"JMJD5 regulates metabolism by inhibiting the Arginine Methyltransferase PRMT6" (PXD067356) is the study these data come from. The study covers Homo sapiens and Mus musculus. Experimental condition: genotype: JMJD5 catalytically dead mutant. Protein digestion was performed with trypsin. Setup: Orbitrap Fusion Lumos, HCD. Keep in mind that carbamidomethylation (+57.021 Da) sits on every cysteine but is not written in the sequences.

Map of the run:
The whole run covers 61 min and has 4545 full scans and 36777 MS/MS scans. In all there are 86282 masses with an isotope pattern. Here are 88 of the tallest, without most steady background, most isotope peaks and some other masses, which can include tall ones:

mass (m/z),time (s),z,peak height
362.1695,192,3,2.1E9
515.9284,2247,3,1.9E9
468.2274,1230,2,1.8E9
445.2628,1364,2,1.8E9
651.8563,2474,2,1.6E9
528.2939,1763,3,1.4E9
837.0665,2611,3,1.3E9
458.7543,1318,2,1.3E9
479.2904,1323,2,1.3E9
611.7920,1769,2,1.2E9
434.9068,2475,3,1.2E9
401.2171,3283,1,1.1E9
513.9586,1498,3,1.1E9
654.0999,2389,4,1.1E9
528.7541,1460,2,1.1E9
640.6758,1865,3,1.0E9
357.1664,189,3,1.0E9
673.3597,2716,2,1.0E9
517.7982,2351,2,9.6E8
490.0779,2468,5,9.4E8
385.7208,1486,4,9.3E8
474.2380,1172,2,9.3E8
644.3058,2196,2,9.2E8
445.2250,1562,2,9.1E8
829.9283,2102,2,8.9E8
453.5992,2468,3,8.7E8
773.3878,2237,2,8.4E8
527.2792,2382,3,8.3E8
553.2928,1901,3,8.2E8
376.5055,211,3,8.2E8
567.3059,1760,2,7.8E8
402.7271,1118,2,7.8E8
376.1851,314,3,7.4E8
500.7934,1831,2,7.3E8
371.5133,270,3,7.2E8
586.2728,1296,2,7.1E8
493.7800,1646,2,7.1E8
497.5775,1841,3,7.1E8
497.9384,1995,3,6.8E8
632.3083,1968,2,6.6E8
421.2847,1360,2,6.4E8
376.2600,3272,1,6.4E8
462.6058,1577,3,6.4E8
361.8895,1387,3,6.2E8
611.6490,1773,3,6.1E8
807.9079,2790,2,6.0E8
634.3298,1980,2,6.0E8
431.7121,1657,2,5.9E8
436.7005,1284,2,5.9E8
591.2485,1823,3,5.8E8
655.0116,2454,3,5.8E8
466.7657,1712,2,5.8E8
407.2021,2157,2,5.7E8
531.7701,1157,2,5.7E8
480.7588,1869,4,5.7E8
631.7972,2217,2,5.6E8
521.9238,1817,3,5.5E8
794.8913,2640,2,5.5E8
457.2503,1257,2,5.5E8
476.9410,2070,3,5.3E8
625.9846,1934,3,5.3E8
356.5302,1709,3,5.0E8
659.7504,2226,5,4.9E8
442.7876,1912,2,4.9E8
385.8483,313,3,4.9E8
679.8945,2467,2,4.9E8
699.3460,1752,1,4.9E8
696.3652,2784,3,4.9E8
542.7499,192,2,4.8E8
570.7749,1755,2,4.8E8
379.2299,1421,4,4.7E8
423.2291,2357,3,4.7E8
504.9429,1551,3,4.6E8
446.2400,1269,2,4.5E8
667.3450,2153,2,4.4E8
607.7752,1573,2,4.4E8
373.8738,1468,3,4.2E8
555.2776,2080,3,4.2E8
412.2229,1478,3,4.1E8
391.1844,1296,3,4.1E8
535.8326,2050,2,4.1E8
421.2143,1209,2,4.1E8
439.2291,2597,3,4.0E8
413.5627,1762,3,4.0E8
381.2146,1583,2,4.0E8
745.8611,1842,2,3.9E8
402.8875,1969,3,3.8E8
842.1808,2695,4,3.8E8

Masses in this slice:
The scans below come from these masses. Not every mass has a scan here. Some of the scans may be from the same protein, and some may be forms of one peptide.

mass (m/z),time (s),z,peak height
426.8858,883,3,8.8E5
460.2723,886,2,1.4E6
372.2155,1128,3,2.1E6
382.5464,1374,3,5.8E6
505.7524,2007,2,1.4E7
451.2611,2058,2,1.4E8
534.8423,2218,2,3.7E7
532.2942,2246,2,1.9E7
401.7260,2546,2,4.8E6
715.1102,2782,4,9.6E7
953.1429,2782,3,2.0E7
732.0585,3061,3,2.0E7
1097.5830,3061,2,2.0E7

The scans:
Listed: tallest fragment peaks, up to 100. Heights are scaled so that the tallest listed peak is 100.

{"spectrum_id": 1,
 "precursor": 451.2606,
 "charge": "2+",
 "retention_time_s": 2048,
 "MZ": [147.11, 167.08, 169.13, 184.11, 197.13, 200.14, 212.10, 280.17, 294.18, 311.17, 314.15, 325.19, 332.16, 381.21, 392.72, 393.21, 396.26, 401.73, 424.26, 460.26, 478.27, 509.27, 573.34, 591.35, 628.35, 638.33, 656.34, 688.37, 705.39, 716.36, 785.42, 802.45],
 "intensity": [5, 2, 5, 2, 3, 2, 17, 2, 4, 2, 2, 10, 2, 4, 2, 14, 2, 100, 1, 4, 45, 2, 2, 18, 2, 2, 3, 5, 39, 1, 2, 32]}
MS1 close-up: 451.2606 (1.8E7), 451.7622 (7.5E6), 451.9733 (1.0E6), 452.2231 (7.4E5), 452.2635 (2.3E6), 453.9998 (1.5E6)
Peaks accounted for: y1 at 147.11; y2 at 294.18; y3 at 381.21; y4 at 478.27; y5 at 591.35; y6 at 705.39; y7 at 802.45; y7^2 at 401.73; b2 at 197.13; b3 at 311.17; b4 at 424.26; y4-H2O at 460.26; y5-H2O at 573.34; y6-NH3 at 688.37; y7-NH3 at 785.42; y7-H2O^2 at 392.72; y7-NH3^2 at 393.21; a2 at 169.13; a4 at 396.26; int(PN-CO) at 184.11; int(PN) at 212.10; int(PSF-H2O) at 314.15; int(PNL) at 325.19; int(PSF) at 332.16; int(PNLPS) at 509.27; int(PNLPSF) at 656.34
Proposed sequence: VPNLPSFK
Probability: 99%
From: AP-3 complex subunit sigma-1 (AP3S1, Q92572)

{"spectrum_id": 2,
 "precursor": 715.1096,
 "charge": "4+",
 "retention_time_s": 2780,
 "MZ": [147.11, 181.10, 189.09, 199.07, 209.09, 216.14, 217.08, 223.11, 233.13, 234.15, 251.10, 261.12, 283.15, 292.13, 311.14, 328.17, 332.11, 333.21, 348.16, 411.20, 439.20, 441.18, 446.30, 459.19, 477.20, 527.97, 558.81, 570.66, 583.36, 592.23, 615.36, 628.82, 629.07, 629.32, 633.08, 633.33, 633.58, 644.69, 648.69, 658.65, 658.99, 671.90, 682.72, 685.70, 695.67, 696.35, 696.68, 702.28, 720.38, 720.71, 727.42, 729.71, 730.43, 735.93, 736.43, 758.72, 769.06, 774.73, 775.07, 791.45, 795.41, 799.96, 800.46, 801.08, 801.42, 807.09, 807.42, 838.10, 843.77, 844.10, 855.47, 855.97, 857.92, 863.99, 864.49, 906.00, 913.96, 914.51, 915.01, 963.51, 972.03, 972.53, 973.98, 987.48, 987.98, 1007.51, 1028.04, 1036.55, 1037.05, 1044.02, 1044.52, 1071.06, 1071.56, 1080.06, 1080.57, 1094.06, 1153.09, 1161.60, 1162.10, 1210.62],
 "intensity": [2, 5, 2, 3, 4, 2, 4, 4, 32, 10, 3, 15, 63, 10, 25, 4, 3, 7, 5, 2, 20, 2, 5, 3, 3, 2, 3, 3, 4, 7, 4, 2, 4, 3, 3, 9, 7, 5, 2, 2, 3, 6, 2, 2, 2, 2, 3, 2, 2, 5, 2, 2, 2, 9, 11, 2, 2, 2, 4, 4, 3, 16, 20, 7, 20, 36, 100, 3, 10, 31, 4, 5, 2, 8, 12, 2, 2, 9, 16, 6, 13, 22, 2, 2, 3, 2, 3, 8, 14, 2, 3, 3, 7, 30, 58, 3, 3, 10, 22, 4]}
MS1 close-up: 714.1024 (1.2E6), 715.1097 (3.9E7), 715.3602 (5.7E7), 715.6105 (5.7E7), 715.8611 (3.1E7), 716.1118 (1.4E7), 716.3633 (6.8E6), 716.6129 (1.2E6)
Peaks accounted for: y1 at 147.11; y2 at 234.15; y3 at 333.21; y4 at 446.30; y5 at 583.36; y6 at 730.43; y9^2 at 558.81; y10^2 at 615.36; y11^2 at 671.90; y12^2 at 735.93; y13^2 at 799.96; y14^2 at 863.99; y15^2 at 914.51; y16^2 at 972.03; y17^2 at 1036.55; y18^2 at 1080.06; y18^3 at 720.38; y19^2 at 1161.60; y19^3 at 774.73; y20^3 at 807.09; b2 at 311.14; b3 at 439.20; y2-H2O at 216.14; y12-NH3^2 at 727.42; y13-NH3^2 at 791.45; y14-NH3^2 at 855.47; y15-NH3^2 at 906.00; y16-NH3^2 at 963.51; y17-NH3^2 at 1028.04; y18-H2O^2 at 1071.06; y18-NH3^2 at 1071.56; y19-NH3^2 at 1153.09; a2 at 283.15; a3 at 411.20; int(SED) at 332.11; int(PYS) at 348.16; int(PYSE) at 477.20; int(PYSED) at 592.23; y18^3+i at 720.71; y12^2+i at 736.43; y19^3+i at 775.07; y13^2+i at 800.46; y20^3+i at 807.42; y14-NH3^2+i at 855.97; y14^2+i at 864.49; y15^2+i at 915.01; y16^2+i at 972.53; y17^2+i at 1037.05; y18^2+i at 1080.57; y19^2+i at 1162.10
Proposed sequence: FYQPYSEDTQQQIIRETFHLVSK
Probability: 99%
From: AP-3 complex subunit sigma-1 (AP3S1, Q92572)

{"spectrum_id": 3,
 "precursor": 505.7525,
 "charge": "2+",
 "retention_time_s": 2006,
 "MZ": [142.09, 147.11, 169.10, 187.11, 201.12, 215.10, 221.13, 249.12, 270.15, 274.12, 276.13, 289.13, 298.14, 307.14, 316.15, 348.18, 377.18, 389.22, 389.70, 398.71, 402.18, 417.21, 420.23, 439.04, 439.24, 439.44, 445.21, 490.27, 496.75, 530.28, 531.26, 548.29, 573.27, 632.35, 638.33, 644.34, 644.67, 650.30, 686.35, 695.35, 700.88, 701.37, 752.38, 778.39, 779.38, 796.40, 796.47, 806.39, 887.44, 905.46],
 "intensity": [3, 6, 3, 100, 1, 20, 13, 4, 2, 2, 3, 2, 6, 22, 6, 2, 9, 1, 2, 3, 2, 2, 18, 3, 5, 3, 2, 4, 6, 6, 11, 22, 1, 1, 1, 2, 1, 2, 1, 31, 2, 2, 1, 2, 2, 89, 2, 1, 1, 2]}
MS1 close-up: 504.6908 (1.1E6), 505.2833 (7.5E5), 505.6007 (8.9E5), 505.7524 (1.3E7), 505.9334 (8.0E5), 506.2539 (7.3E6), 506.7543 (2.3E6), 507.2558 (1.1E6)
Peaks accounted for: y1 at 147.11; y2 at 307.14; y3 at 420.23; y4 at 548.29; y5 at 695.35; y5^2 at 348.18; y6 at 796.40; y6^2 at 398.71; b2 at 215.10; b3 at 316.15; y2-H2O at 289.13; y4-H2O at 530.28; y4-NH3 at 531.26; y6-H2O at 778.39; y6-NH3 at 779.38; y6-H2O^2 at 389.70; b3-H2O at 298.14; b4-H2O at 445.21; b5-H2O at 573.27; b6-H2O at 686.35; a2 at 187.11; precursor-H2O^2 at 496.75; int(VT) at 201.12; int(TF-CO) at 221.13; int(TF) at 249.12; int(LC) at 274.12; int(FQ) at 276.13; int(TFQ) at 377.18; int(FQL) at 389.22; int(QLC) at 402.18; int(TFQL) at 490.27
Proposed sequence: DVTFQLCK
Probability: 99%
From: Centrosomal protein of 78 kDa (CEP78, Q5JTW2)

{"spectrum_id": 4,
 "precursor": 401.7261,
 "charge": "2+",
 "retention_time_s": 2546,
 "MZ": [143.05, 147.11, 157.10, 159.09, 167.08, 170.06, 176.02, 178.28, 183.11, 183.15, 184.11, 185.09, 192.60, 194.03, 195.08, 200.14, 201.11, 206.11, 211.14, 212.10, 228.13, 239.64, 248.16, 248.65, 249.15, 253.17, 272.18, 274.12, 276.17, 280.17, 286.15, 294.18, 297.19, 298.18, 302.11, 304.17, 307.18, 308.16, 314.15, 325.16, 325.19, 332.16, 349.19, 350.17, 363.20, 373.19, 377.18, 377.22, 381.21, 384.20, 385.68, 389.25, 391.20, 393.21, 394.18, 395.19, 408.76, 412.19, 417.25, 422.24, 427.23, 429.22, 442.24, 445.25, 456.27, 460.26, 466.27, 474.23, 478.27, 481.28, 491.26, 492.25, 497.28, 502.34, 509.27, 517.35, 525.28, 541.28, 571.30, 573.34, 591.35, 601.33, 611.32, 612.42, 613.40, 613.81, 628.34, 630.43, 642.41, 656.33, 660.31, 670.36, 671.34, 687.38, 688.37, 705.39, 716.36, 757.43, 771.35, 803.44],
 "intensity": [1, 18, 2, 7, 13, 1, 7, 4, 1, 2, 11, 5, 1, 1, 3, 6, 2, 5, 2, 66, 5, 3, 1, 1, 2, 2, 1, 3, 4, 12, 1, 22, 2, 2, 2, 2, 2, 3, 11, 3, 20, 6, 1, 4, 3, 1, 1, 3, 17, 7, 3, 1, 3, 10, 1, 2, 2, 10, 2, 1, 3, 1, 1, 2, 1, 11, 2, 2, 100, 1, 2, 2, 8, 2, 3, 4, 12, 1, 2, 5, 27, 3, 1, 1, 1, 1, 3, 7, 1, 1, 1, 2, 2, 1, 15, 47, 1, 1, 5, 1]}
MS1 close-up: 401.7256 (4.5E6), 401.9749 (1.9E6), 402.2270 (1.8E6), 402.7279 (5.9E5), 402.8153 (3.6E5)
Compared with scan 1, the neutral mass is about 99.07 Da lighter. The peaks in common include that scan's y1, y2, y3, y4, y5 and y6. Moved by the same mass: that scan's b3 to 212.10 (b2 here), b4 to 325.19 (b3 here).
Peaks accounted for: y1 at 147.11; y2 at 294.18; y3 at 381.21; y4 at 478.27; y4^2 at 239.64; y5 at 591.35; y6 at 705.39; b2 at 212.10; b3 at 325.19; b4 at 422.24; b5 at 509.27; y2-H2O at 276.17; y3-H2O at 363.20; y4-H2O at 460.26; y5-H2O at 573.34; y6-H2O at 687.38; y6-NH3 at 688.37; b2-NH3 at 195.08; b3-H2O at 307.18; b3-NH3 at 308.16; b5-H2O at 491.26; b5-NH3 at 492.25; a2 at 184.11; a3 at 297.19; a5 at 481.28; precursor-NH3^2 at 393.21; int(PS-CO) at 157.10; int(PS-H2O) at 167.08; int(LP-CO) at 183.15; int(PS) at 185.09; int(NL-CO) at 200.14; int(LP) at 211.14; int(NL) at 228.13; int(LPS-H2O) at 280.17; int(LPS) at 298.18; int(PSF-H2O) at 314.15; int(PSF) at 332.16; int(LPSF) at 445.25
Proposed sequence: PNLPSFK
Probability: 99%
From: AP-3 complex subunit sigma-1 (AP3S1, Q92572)

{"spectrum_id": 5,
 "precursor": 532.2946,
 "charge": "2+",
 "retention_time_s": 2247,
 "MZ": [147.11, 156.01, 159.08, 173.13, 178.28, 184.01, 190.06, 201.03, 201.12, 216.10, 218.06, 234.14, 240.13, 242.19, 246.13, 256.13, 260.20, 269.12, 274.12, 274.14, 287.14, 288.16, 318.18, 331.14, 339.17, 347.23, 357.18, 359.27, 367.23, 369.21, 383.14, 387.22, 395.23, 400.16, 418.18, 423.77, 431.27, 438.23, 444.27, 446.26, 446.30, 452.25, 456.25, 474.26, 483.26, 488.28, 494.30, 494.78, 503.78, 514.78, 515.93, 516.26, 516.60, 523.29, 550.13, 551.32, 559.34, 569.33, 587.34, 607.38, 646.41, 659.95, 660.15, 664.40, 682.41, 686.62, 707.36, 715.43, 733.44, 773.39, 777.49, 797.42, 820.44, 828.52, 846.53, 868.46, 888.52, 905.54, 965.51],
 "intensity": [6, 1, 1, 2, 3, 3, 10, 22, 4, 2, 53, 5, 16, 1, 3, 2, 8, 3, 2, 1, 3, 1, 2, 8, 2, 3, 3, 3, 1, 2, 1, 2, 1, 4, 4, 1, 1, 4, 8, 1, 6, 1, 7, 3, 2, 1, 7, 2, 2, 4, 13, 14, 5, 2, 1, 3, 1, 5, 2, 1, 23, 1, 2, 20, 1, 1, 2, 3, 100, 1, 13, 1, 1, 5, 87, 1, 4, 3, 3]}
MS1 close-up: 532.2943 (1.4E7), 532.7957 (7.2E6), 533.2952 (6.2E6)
Peaks accounted for: y1 at 147.11; y2 at 260.20; y3 at 359.27; y4 at 446.30; y6 at 646.41; y7 at 733.44; y8 at 846.53; y8^2 at 423.77; y9^2 at 503.78; b2 at 218.06; b3 at 331.14; b4 at 418.18; y2-H2O at 242.19; y7-H2O at 715.43; y8-H2O at 828.52; y9-H2O^2 at 494.78; b4-H2O at 400.16; a2 at 190.06; precursor-H2O^2 at 523.29; int(LS-CO) at 173.13; int(LS) at 201.12; int(CL-CO) at 246.13; int(SSV-H2O) at 256.13; int(CL) at 274.12; int(SSV) at 274.14; int(SIS) at 288.16; int(ISSV) at 387.22
Proposed sequence: GCLSISSVLK
Probability: 99%
From: Centrosomal protein of 78 kDa (CEP78, Q5JTW2)
Another precursor seems to contribute: ASQLGIFISK, charge 2, m/z 532.31; its peaks: b2 at 159.08; y2 at 234.14; b3 at 287.14; y3 at 347.23; y4 at 494.30; y5 at 607.38; y6 at 664.40; y7 at 777.49; y8 at 905.54

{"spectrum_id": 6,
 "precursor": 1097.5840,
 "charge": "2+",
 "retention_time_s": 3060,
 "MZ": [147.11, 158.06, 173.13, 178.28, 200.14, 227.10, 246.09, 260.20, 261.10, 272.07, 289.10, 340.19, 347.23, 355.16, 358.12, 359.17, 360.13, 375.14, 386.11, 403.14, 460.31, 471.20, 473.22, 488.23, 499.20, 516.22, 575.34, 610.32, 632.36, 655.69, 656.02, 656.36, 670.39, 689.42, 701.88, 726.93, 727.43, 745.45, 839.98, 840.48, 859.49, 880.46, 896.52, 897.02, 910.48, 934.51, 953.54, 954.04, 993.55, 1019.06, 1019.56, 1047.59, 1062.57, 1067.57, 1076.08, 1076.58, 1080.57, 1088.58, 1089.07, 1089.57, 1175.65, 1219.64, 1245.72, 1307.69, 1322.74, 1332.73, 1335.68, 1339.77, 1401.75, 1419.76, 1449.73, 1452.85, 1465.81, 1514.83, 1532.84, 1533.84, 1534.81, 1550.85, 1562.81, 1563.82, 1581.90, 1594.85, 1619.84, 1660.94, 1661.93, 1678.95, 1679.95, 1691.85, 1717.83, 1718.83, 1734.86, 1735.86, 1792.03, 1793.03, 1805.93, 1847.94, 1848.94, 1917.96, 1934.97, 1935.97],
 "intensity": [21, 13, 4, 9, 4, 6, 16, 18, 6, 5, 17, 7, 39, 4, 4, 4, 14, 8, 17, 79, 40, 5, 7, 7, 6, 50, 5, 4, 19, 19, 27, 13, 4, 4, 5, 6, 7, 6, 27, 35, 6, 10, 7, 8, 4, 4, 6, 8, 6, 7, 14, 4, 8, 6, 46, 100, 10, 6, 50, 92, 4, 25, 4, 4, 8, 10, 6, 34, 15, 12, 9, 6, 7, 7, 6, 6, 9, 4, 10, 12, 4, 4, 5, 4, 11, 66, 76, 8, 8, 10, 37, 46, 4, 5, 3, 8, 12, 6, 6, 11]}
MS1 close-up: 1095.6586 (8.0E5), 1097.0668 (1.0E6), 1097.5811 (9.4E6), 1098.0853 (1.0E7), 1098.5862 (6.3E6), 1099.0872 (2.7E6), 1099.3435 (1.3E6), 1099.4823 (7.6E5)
Peaks accounted for: y1 at 147.11; y2 at 260.20; y3 at 347.23; y4 at 460.31; y5 at 575.34; y6 at 632.36; y7 at 745.45; y8 at 859.49; y12 at 1339.77; y12^2 at 670.39; y13 at 1452.85; y13^2 at 726.93; y14 at 1581.90; y15 at 1678.95; y15^2 at 839.98; y16 at 1792.03; y16^2 at 896.52; y17^2 at 953.54; y18^2 at 1019.06; b1 at 158.06; b2 at 289.10; b3 at 403.14; b4 at 516.22; b11 at 1335.68; b12 at 1449.73; b13 at 1562.81; b14 at 1619.84; b15 at 1734.86; b16 at 1847.94; b17 at 1934.97; y7-H2O at 727.43; y12-NH3 at 1322.74; y15-H2O at 1660.94; y15-NH3 at 1661.93; b2-NH3 at 272.07; b3-NH3 at 386.11; b4-NH3 at 499.20; b15-NH3 at 1717.83; b17-NH3 at 1917.96; a2 at 261.10; a3 at 375.14; a4 at 488.23; a11 at 1307.69; a13 at 1534.81; precursor-H2O^2 at 1088.58; precursor-NH3^2 at 1089.07; int(PE) at 227.10; int(MN) at 246.09; int(LPE) at 340.19; int(MNL) at 359.17; y15^2+i at 840.48; y16^2+i at 897.02; y17^2+i at 954.04; y18^2+i at 1019.56; precursor-NH3^2+i at 1089.57; b13+i at 1563.82; y15+i at 1679.95; b15-NH3+i at 1718.83; b15+i at 1735.86; y16+i at 1793.03; b16+i at 1848.94; b17+i at 1935.97
Proposed sequence: (+43.01)-NMNLPEIPRNINIGDISIK
Probability: 85%
From: AP-3 complex subunit sigma-1 (AP3S1, Q92572)

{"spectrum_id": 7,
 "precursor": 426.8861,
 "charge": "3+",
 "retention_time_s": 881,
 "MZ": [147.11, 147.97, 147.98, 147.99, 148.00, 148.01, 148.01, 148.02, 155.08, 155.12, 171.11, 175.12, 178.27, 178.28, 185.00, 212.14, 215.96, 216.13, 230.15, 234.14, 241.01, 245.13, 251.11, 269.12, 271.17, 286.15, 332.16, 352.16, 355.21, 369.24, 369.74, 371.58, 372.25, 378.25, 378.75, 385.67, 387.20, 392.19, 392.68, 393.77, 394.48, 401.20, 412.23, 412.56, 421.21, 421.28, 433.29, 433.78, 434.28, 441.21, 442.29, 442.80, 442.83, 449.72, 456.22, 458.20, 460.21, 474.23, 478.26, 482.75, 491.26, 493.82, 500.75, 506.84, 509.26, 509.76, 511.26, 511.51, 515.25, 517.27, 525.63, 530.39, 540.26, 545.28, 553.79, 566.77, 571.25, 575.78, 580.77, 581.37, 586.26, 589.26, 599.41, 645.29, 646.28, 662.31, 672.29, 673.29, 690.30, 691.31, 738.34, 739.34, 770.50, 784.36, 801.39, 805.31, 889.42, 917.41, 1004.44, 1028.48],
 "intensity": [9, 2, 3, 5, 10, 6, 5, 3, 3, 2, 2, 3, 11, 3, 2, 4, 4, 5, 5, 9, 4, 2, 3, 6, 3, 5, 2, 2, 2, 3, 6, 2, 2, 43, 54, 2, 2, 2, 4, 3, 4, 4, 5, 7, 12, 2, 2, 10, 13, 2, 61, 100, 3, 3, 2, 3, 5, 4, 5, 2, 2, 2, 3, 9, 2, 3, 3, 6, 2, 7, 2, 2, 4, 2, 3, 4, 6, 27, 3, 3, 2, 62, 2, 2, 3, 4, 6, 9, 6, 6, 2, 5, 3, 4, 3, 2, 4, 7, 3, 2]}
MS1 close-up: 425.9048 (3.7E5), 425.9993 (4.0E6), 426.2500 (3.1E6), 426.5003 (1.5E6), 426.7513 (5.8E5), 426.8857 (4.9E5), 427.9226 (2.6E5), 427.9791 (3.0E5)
Peaks accounted for: y1 at 147.11; y2 at 234.14; y4 at 478.26; y8^2 at 482.75; y9^2 at 540.26; y10^2 at 575.78; b7 at 801.39; b7^2 at 401.20; b8^2 at 449.72; b10^2 at 566.77; y2-H2O at 216.13; y8-NH3^2 at 474.23; b7-NH3 at 784.36; b7-H2O^2 at 392.19; b7-NH3^2 at 392.68; b8-NH3^2 at 441.21; b9-NH3 at 1028.48; precursor-NH3^3 at 421.21
Proposed sequence: KADRDQSPFSK
Probability: 90%
From: Peptidyl-prolyl cis-trans isomerase G (PPIG, Q13427)

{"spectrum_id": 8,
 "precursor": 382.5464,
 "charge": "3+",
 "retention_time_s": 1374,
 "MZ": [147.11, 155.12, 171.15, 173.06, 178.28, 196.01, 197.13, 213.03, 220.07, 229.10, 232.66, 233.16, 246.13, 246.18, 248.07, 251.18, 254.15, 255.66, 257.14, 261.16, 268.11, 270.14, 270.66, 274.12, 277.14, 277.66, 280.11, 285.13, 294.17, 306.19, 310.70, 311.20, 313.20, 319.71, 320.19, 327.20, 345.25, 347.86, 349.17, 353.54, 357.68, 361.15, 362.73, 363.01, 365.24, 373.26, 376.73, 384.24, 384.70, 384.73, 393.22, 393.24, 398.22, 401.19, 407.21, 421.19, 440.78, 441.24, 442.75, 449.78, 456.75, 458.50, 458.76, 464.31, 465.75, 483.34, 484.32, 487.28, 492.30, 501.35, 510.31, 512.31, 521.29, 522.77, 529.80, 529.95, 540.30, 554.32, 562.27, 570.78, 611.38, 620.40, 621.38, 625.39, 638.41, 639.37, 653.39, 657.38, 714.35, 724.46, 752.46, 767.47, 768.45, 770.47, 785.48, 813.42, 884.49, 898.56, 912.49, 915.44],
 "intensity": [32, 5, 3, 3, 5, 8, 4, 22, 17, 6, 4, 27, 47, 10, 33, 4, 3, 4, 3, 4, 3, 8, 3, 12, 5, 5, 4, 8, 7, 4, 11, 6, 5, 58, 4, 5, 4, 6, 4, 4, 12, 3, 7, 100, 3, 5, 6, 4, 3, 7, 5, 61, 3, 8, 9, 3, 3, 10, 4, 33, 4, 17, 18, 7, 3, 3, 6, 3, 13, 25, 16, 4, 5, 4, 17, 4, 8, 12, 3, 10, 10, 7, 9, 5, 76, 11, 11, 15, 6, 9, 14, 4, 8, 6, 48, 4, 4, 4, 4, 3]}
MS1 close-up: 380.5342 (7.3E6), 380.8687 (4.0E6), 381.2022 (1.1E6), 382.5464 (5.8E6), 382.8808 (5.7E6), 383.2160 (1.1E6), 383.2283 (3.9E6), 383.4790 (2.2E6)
Peaks accounted for: y1 at 147.11; y2 at 246.18; y3 at 345.25; y4 at 501.35; y4^2 at 251.18; y5 at 638.41; y5^2 at 319.71; y6 at 785.48; y6^2 at 393.24; y7 at 898.56; y7^2 at 449.78; y8^2 at 529.80; y8^3 at 353.54; b2 at 248.07; b3 at 361.15; b6^2 at 401.19; y4-H2O at 483.34; y4-NH3 at 484.32; y5-NH3 at 621.38; y5-NH3^2 at 311.20; y6-NH3 at 768.45; y6-NH3^2 at 384.73; y8-NH3^2 at 521.29; a2 at 220.07; int(LF-CO) at 233.16; int(CL-CO) at 246.13; int(FH-CO) at 257.14; int(LF) at 261.16; int(CL) at 274.12; int(FH) at 285.13; int(HR) at 294.17; int(LFH) at 398.22; int(CLF) at 421.19; int(FHR) at 441.24; int(HRVV) at 492.30; int(FHRV) at 540.30; int(LFHR) at 554.32
Proposed sequence: SCLFHRVVK
Probability: 99%
From: Peptidyl-prolyl cis-trans isomerase G (PPIG, Q13427)

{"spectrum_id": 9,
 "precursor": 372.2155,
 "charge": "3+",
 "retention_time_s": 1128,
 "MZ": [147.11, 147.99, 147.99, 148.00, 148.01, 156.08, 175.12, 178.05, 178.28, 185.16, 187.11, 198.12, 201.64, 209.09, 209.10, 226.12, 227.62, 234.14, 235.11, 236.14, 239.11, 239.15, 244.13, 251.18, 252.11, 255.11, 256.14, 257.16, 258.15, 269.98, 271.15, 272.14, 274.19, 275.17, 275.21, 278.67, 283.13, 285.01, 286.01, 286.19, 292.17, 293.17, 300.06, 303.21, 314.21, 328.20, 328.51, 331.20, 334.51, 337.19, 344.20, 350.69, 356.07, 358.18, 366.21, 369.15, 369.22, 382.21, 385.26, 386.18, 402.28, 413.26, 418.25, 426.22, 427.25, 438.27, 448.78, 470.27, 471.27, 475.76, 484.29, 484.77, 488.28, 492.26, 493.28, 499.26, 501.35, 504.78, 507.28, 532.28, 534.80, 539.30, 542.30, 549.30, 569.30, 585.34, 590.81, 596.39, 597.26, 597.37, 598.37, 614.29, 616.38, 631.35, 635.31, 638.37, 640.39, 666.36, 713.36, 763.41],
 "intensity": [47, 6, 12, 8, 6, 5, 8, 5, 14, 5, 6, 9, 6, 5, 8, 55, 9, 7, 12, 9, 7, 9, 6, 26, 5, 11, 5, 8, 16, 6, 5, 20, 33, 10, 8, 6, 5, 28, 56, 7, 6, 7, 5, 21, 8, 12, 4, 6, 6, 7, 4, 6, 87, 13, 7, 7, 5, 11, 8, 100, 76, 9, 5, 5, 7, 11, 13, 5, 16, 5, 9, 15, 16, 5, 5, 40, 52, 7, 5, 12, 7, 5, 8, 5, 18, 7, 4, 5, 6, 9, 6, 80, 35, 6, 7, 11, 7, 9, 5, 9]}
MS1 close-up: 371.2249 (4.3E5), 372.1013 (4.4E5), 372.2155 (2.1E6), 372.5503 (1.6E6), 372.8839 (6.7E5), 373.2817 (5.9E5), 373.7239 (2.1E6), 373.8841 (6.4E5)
Peaks accounted for: y1 at 147.11; y2 at 303.21; y3 at 402.28; y3^2 at 201.64; y4 at 501.35; y4^2 at 251.18; y5 at 616.38; b2 at 272.14; b3 at 386.18; b4 at 499.26; b5 at 614.29; b6 at 713.36; b8^2 at 484.77; y2-NH3 at 286.19; y3-NH3 at 385.26; y5-H2O at 598.37; b2-NH3 at 255.11; b3-NH3 at 369.15; b5-NH3 at 597.26; b8-H2O^2 at 475.76; a3 at 358.18; a4 at 471.27; precursor-H2O^3 at 366.21; int(RN) at 271.15; int(LDVV) at 427.25; int(DVVR) at 470.27
Proposed sequence: DRNLDVVRK
Probability: 99%
From: RNA-binding protein 42 (RBM42, Q9BTD8)

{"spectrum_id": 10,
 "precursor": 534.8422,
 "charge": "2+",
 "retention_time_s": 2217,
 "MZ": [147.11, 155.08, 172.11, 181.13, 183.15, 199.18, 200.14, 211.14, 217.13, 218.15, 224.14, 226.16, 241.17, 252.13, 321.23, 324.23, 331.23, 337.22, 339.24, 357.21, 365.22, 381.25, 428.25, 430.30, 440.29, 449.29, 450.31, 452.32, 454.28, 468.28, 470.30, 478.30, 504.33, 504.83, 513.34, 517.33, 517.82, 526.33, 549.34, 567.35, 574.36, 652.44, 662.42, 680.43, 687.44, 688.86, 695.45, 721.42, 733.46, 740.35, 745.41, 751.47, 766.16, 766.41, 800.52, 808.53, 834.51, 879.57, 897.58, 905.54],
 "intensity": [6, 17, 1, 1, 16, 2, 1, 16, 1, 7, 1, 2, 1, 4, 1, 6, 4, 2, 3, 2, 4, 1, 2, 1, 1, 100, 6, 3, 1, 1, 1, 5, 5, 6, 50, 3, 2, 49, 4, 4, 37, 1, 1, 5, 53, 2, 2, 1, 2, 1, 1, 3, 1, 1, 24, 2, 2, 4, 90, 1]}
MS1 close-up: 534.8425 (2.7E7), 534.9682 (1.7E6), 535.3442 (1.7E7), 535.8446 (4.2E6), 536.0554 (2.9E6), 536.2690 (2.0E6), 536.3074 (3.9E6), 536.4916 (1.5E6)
Peaks accounted for: y1 at 147.11; y2 at 218.15; y5 at 517.33; y6 at 574.36; y7 at 687.44; y8 at 800.52; y9 at 897.58; y9^2 at 449.29; b1 at 172.11; y2-H2O at 200.14; y9-H2O at 879.57; y9-H2O^2 at 440.29; b2-NH3 at 252.13; b3-NH3 at 365.22; b4-NH3 at 478.30; b8-NH3 at 834.51; b9-NH3 at 905.54; a2 at 241.17; precursor-NH3^2 at 526.33; int(PL-CO) at 183.15; int(PL) at 211.14; int(PLI) at 324.23; int(GTVV) at 357.21; int(PLIG) at 381.25
Proposed sequence: (+43.01)-KPLIGTVVAK
Probability: 90%
From: Cadherin-5 (Cdh5, P55284, Mus musculus)

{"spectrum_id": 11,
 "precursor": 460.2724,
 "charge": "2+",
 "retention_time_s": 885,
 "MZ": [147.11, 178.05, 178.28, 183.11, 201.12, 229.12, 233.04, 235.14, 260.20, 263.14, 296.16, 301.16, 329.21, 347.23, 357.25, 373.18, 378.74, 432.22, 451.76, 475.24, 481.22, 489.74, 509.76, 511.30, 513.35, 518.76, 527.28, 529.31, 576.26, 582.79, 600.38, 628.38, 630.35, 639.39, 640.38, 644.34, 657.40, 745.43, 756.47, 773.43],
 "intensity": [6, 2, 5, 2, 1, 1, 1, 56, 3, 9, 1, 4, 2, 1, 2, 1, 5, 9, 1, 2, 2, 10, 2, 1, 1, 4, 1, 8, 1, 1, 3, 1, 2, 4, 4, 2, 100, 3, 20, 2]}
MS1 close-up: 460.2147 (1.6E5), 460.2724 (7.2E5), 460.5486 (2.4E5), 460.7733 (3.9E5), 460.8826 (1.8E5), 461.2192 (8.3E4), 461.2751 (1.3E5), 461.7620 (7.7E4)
Peaks accounted for: y1 at 147.11; y2 at 260.20; y3 at 357.25; y4 at 513.35; y5 at 600.38; y6 at 657.40; y6^2 at 329.21; y7 at 756.47; y7^2 at 378.74; b2 at 263.14; b7 at 773.43; y6-H2O at 639.39; y6-NH3 at 640.38; a2 at 235.14; a7 at 745.43; precursor-NH3^2 at 451.76; int(GSR) at 301.16
Proposed sequence: YVGSRPIK
Probability: 99%
From: RNA-binding protein 42 (RBM42, Q9BTD8)

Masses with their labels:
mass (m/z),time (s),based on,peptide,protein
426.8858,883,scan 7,KADRDQSPFSK,PPIG
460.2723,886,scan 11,YVGSRPIK,RBM42
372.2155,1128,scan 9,DRNLDVVRK,RBM42
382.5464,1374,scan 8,SCLFHRVVK,PPIG
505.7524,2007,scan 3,DVTFQLCK,CEP78
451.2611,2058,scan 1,VPNLPSFK,AP3S1
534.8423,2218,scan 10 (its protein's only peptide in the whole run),(+43.01)-KPLIGTVVAK,Cdh5 (rests on one peptide)
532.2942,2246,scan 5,GCLSISSVLK,CEP78
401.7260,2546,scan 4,PNLPSFK,AP3S1
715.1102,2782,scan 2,FYQPYSEDTQQQIIRETFHLVSK,AP3S1
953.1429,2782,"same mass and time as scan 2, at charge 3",FYQPYSEDTQQQIIRETFHLVSK,AP3S1
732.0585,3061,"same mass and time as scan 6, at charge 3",(+43.01)-NMNLPEIPRNINIGDISIK,AP3S1
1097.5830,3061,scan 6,(+43.01)-NMNLPEIPRNINIGDISIK,AP3S1

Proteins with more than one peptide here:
- Scans 1, 2, 4 and 6: 4 peptides of AP-3 complex subunit sigma-1 (AP3S1, Q92572). These scans cover residues 19-41 and 167-193 of its 193 residues.
- Scans 3 and 5: 2 peptides of Centrosomal protein of 78 kDa (CEP78, Q5JTW2). These scans cover residues 103-110 and 114-123 of its 689 residues.
- Scans 7 and 8: 2 peptides of Peptidyl-prolyl cis-trans isomerase G (PPIG, Q13427). These scans cover residues 62-70 and 681-691 of its 754 residues.
- Scans 9 and 11: 2 peptides of RNA-binding protein 42 (RBM42, Q9BTD8). These scans cover residues 446-453 and 461-469 of its 480 residues.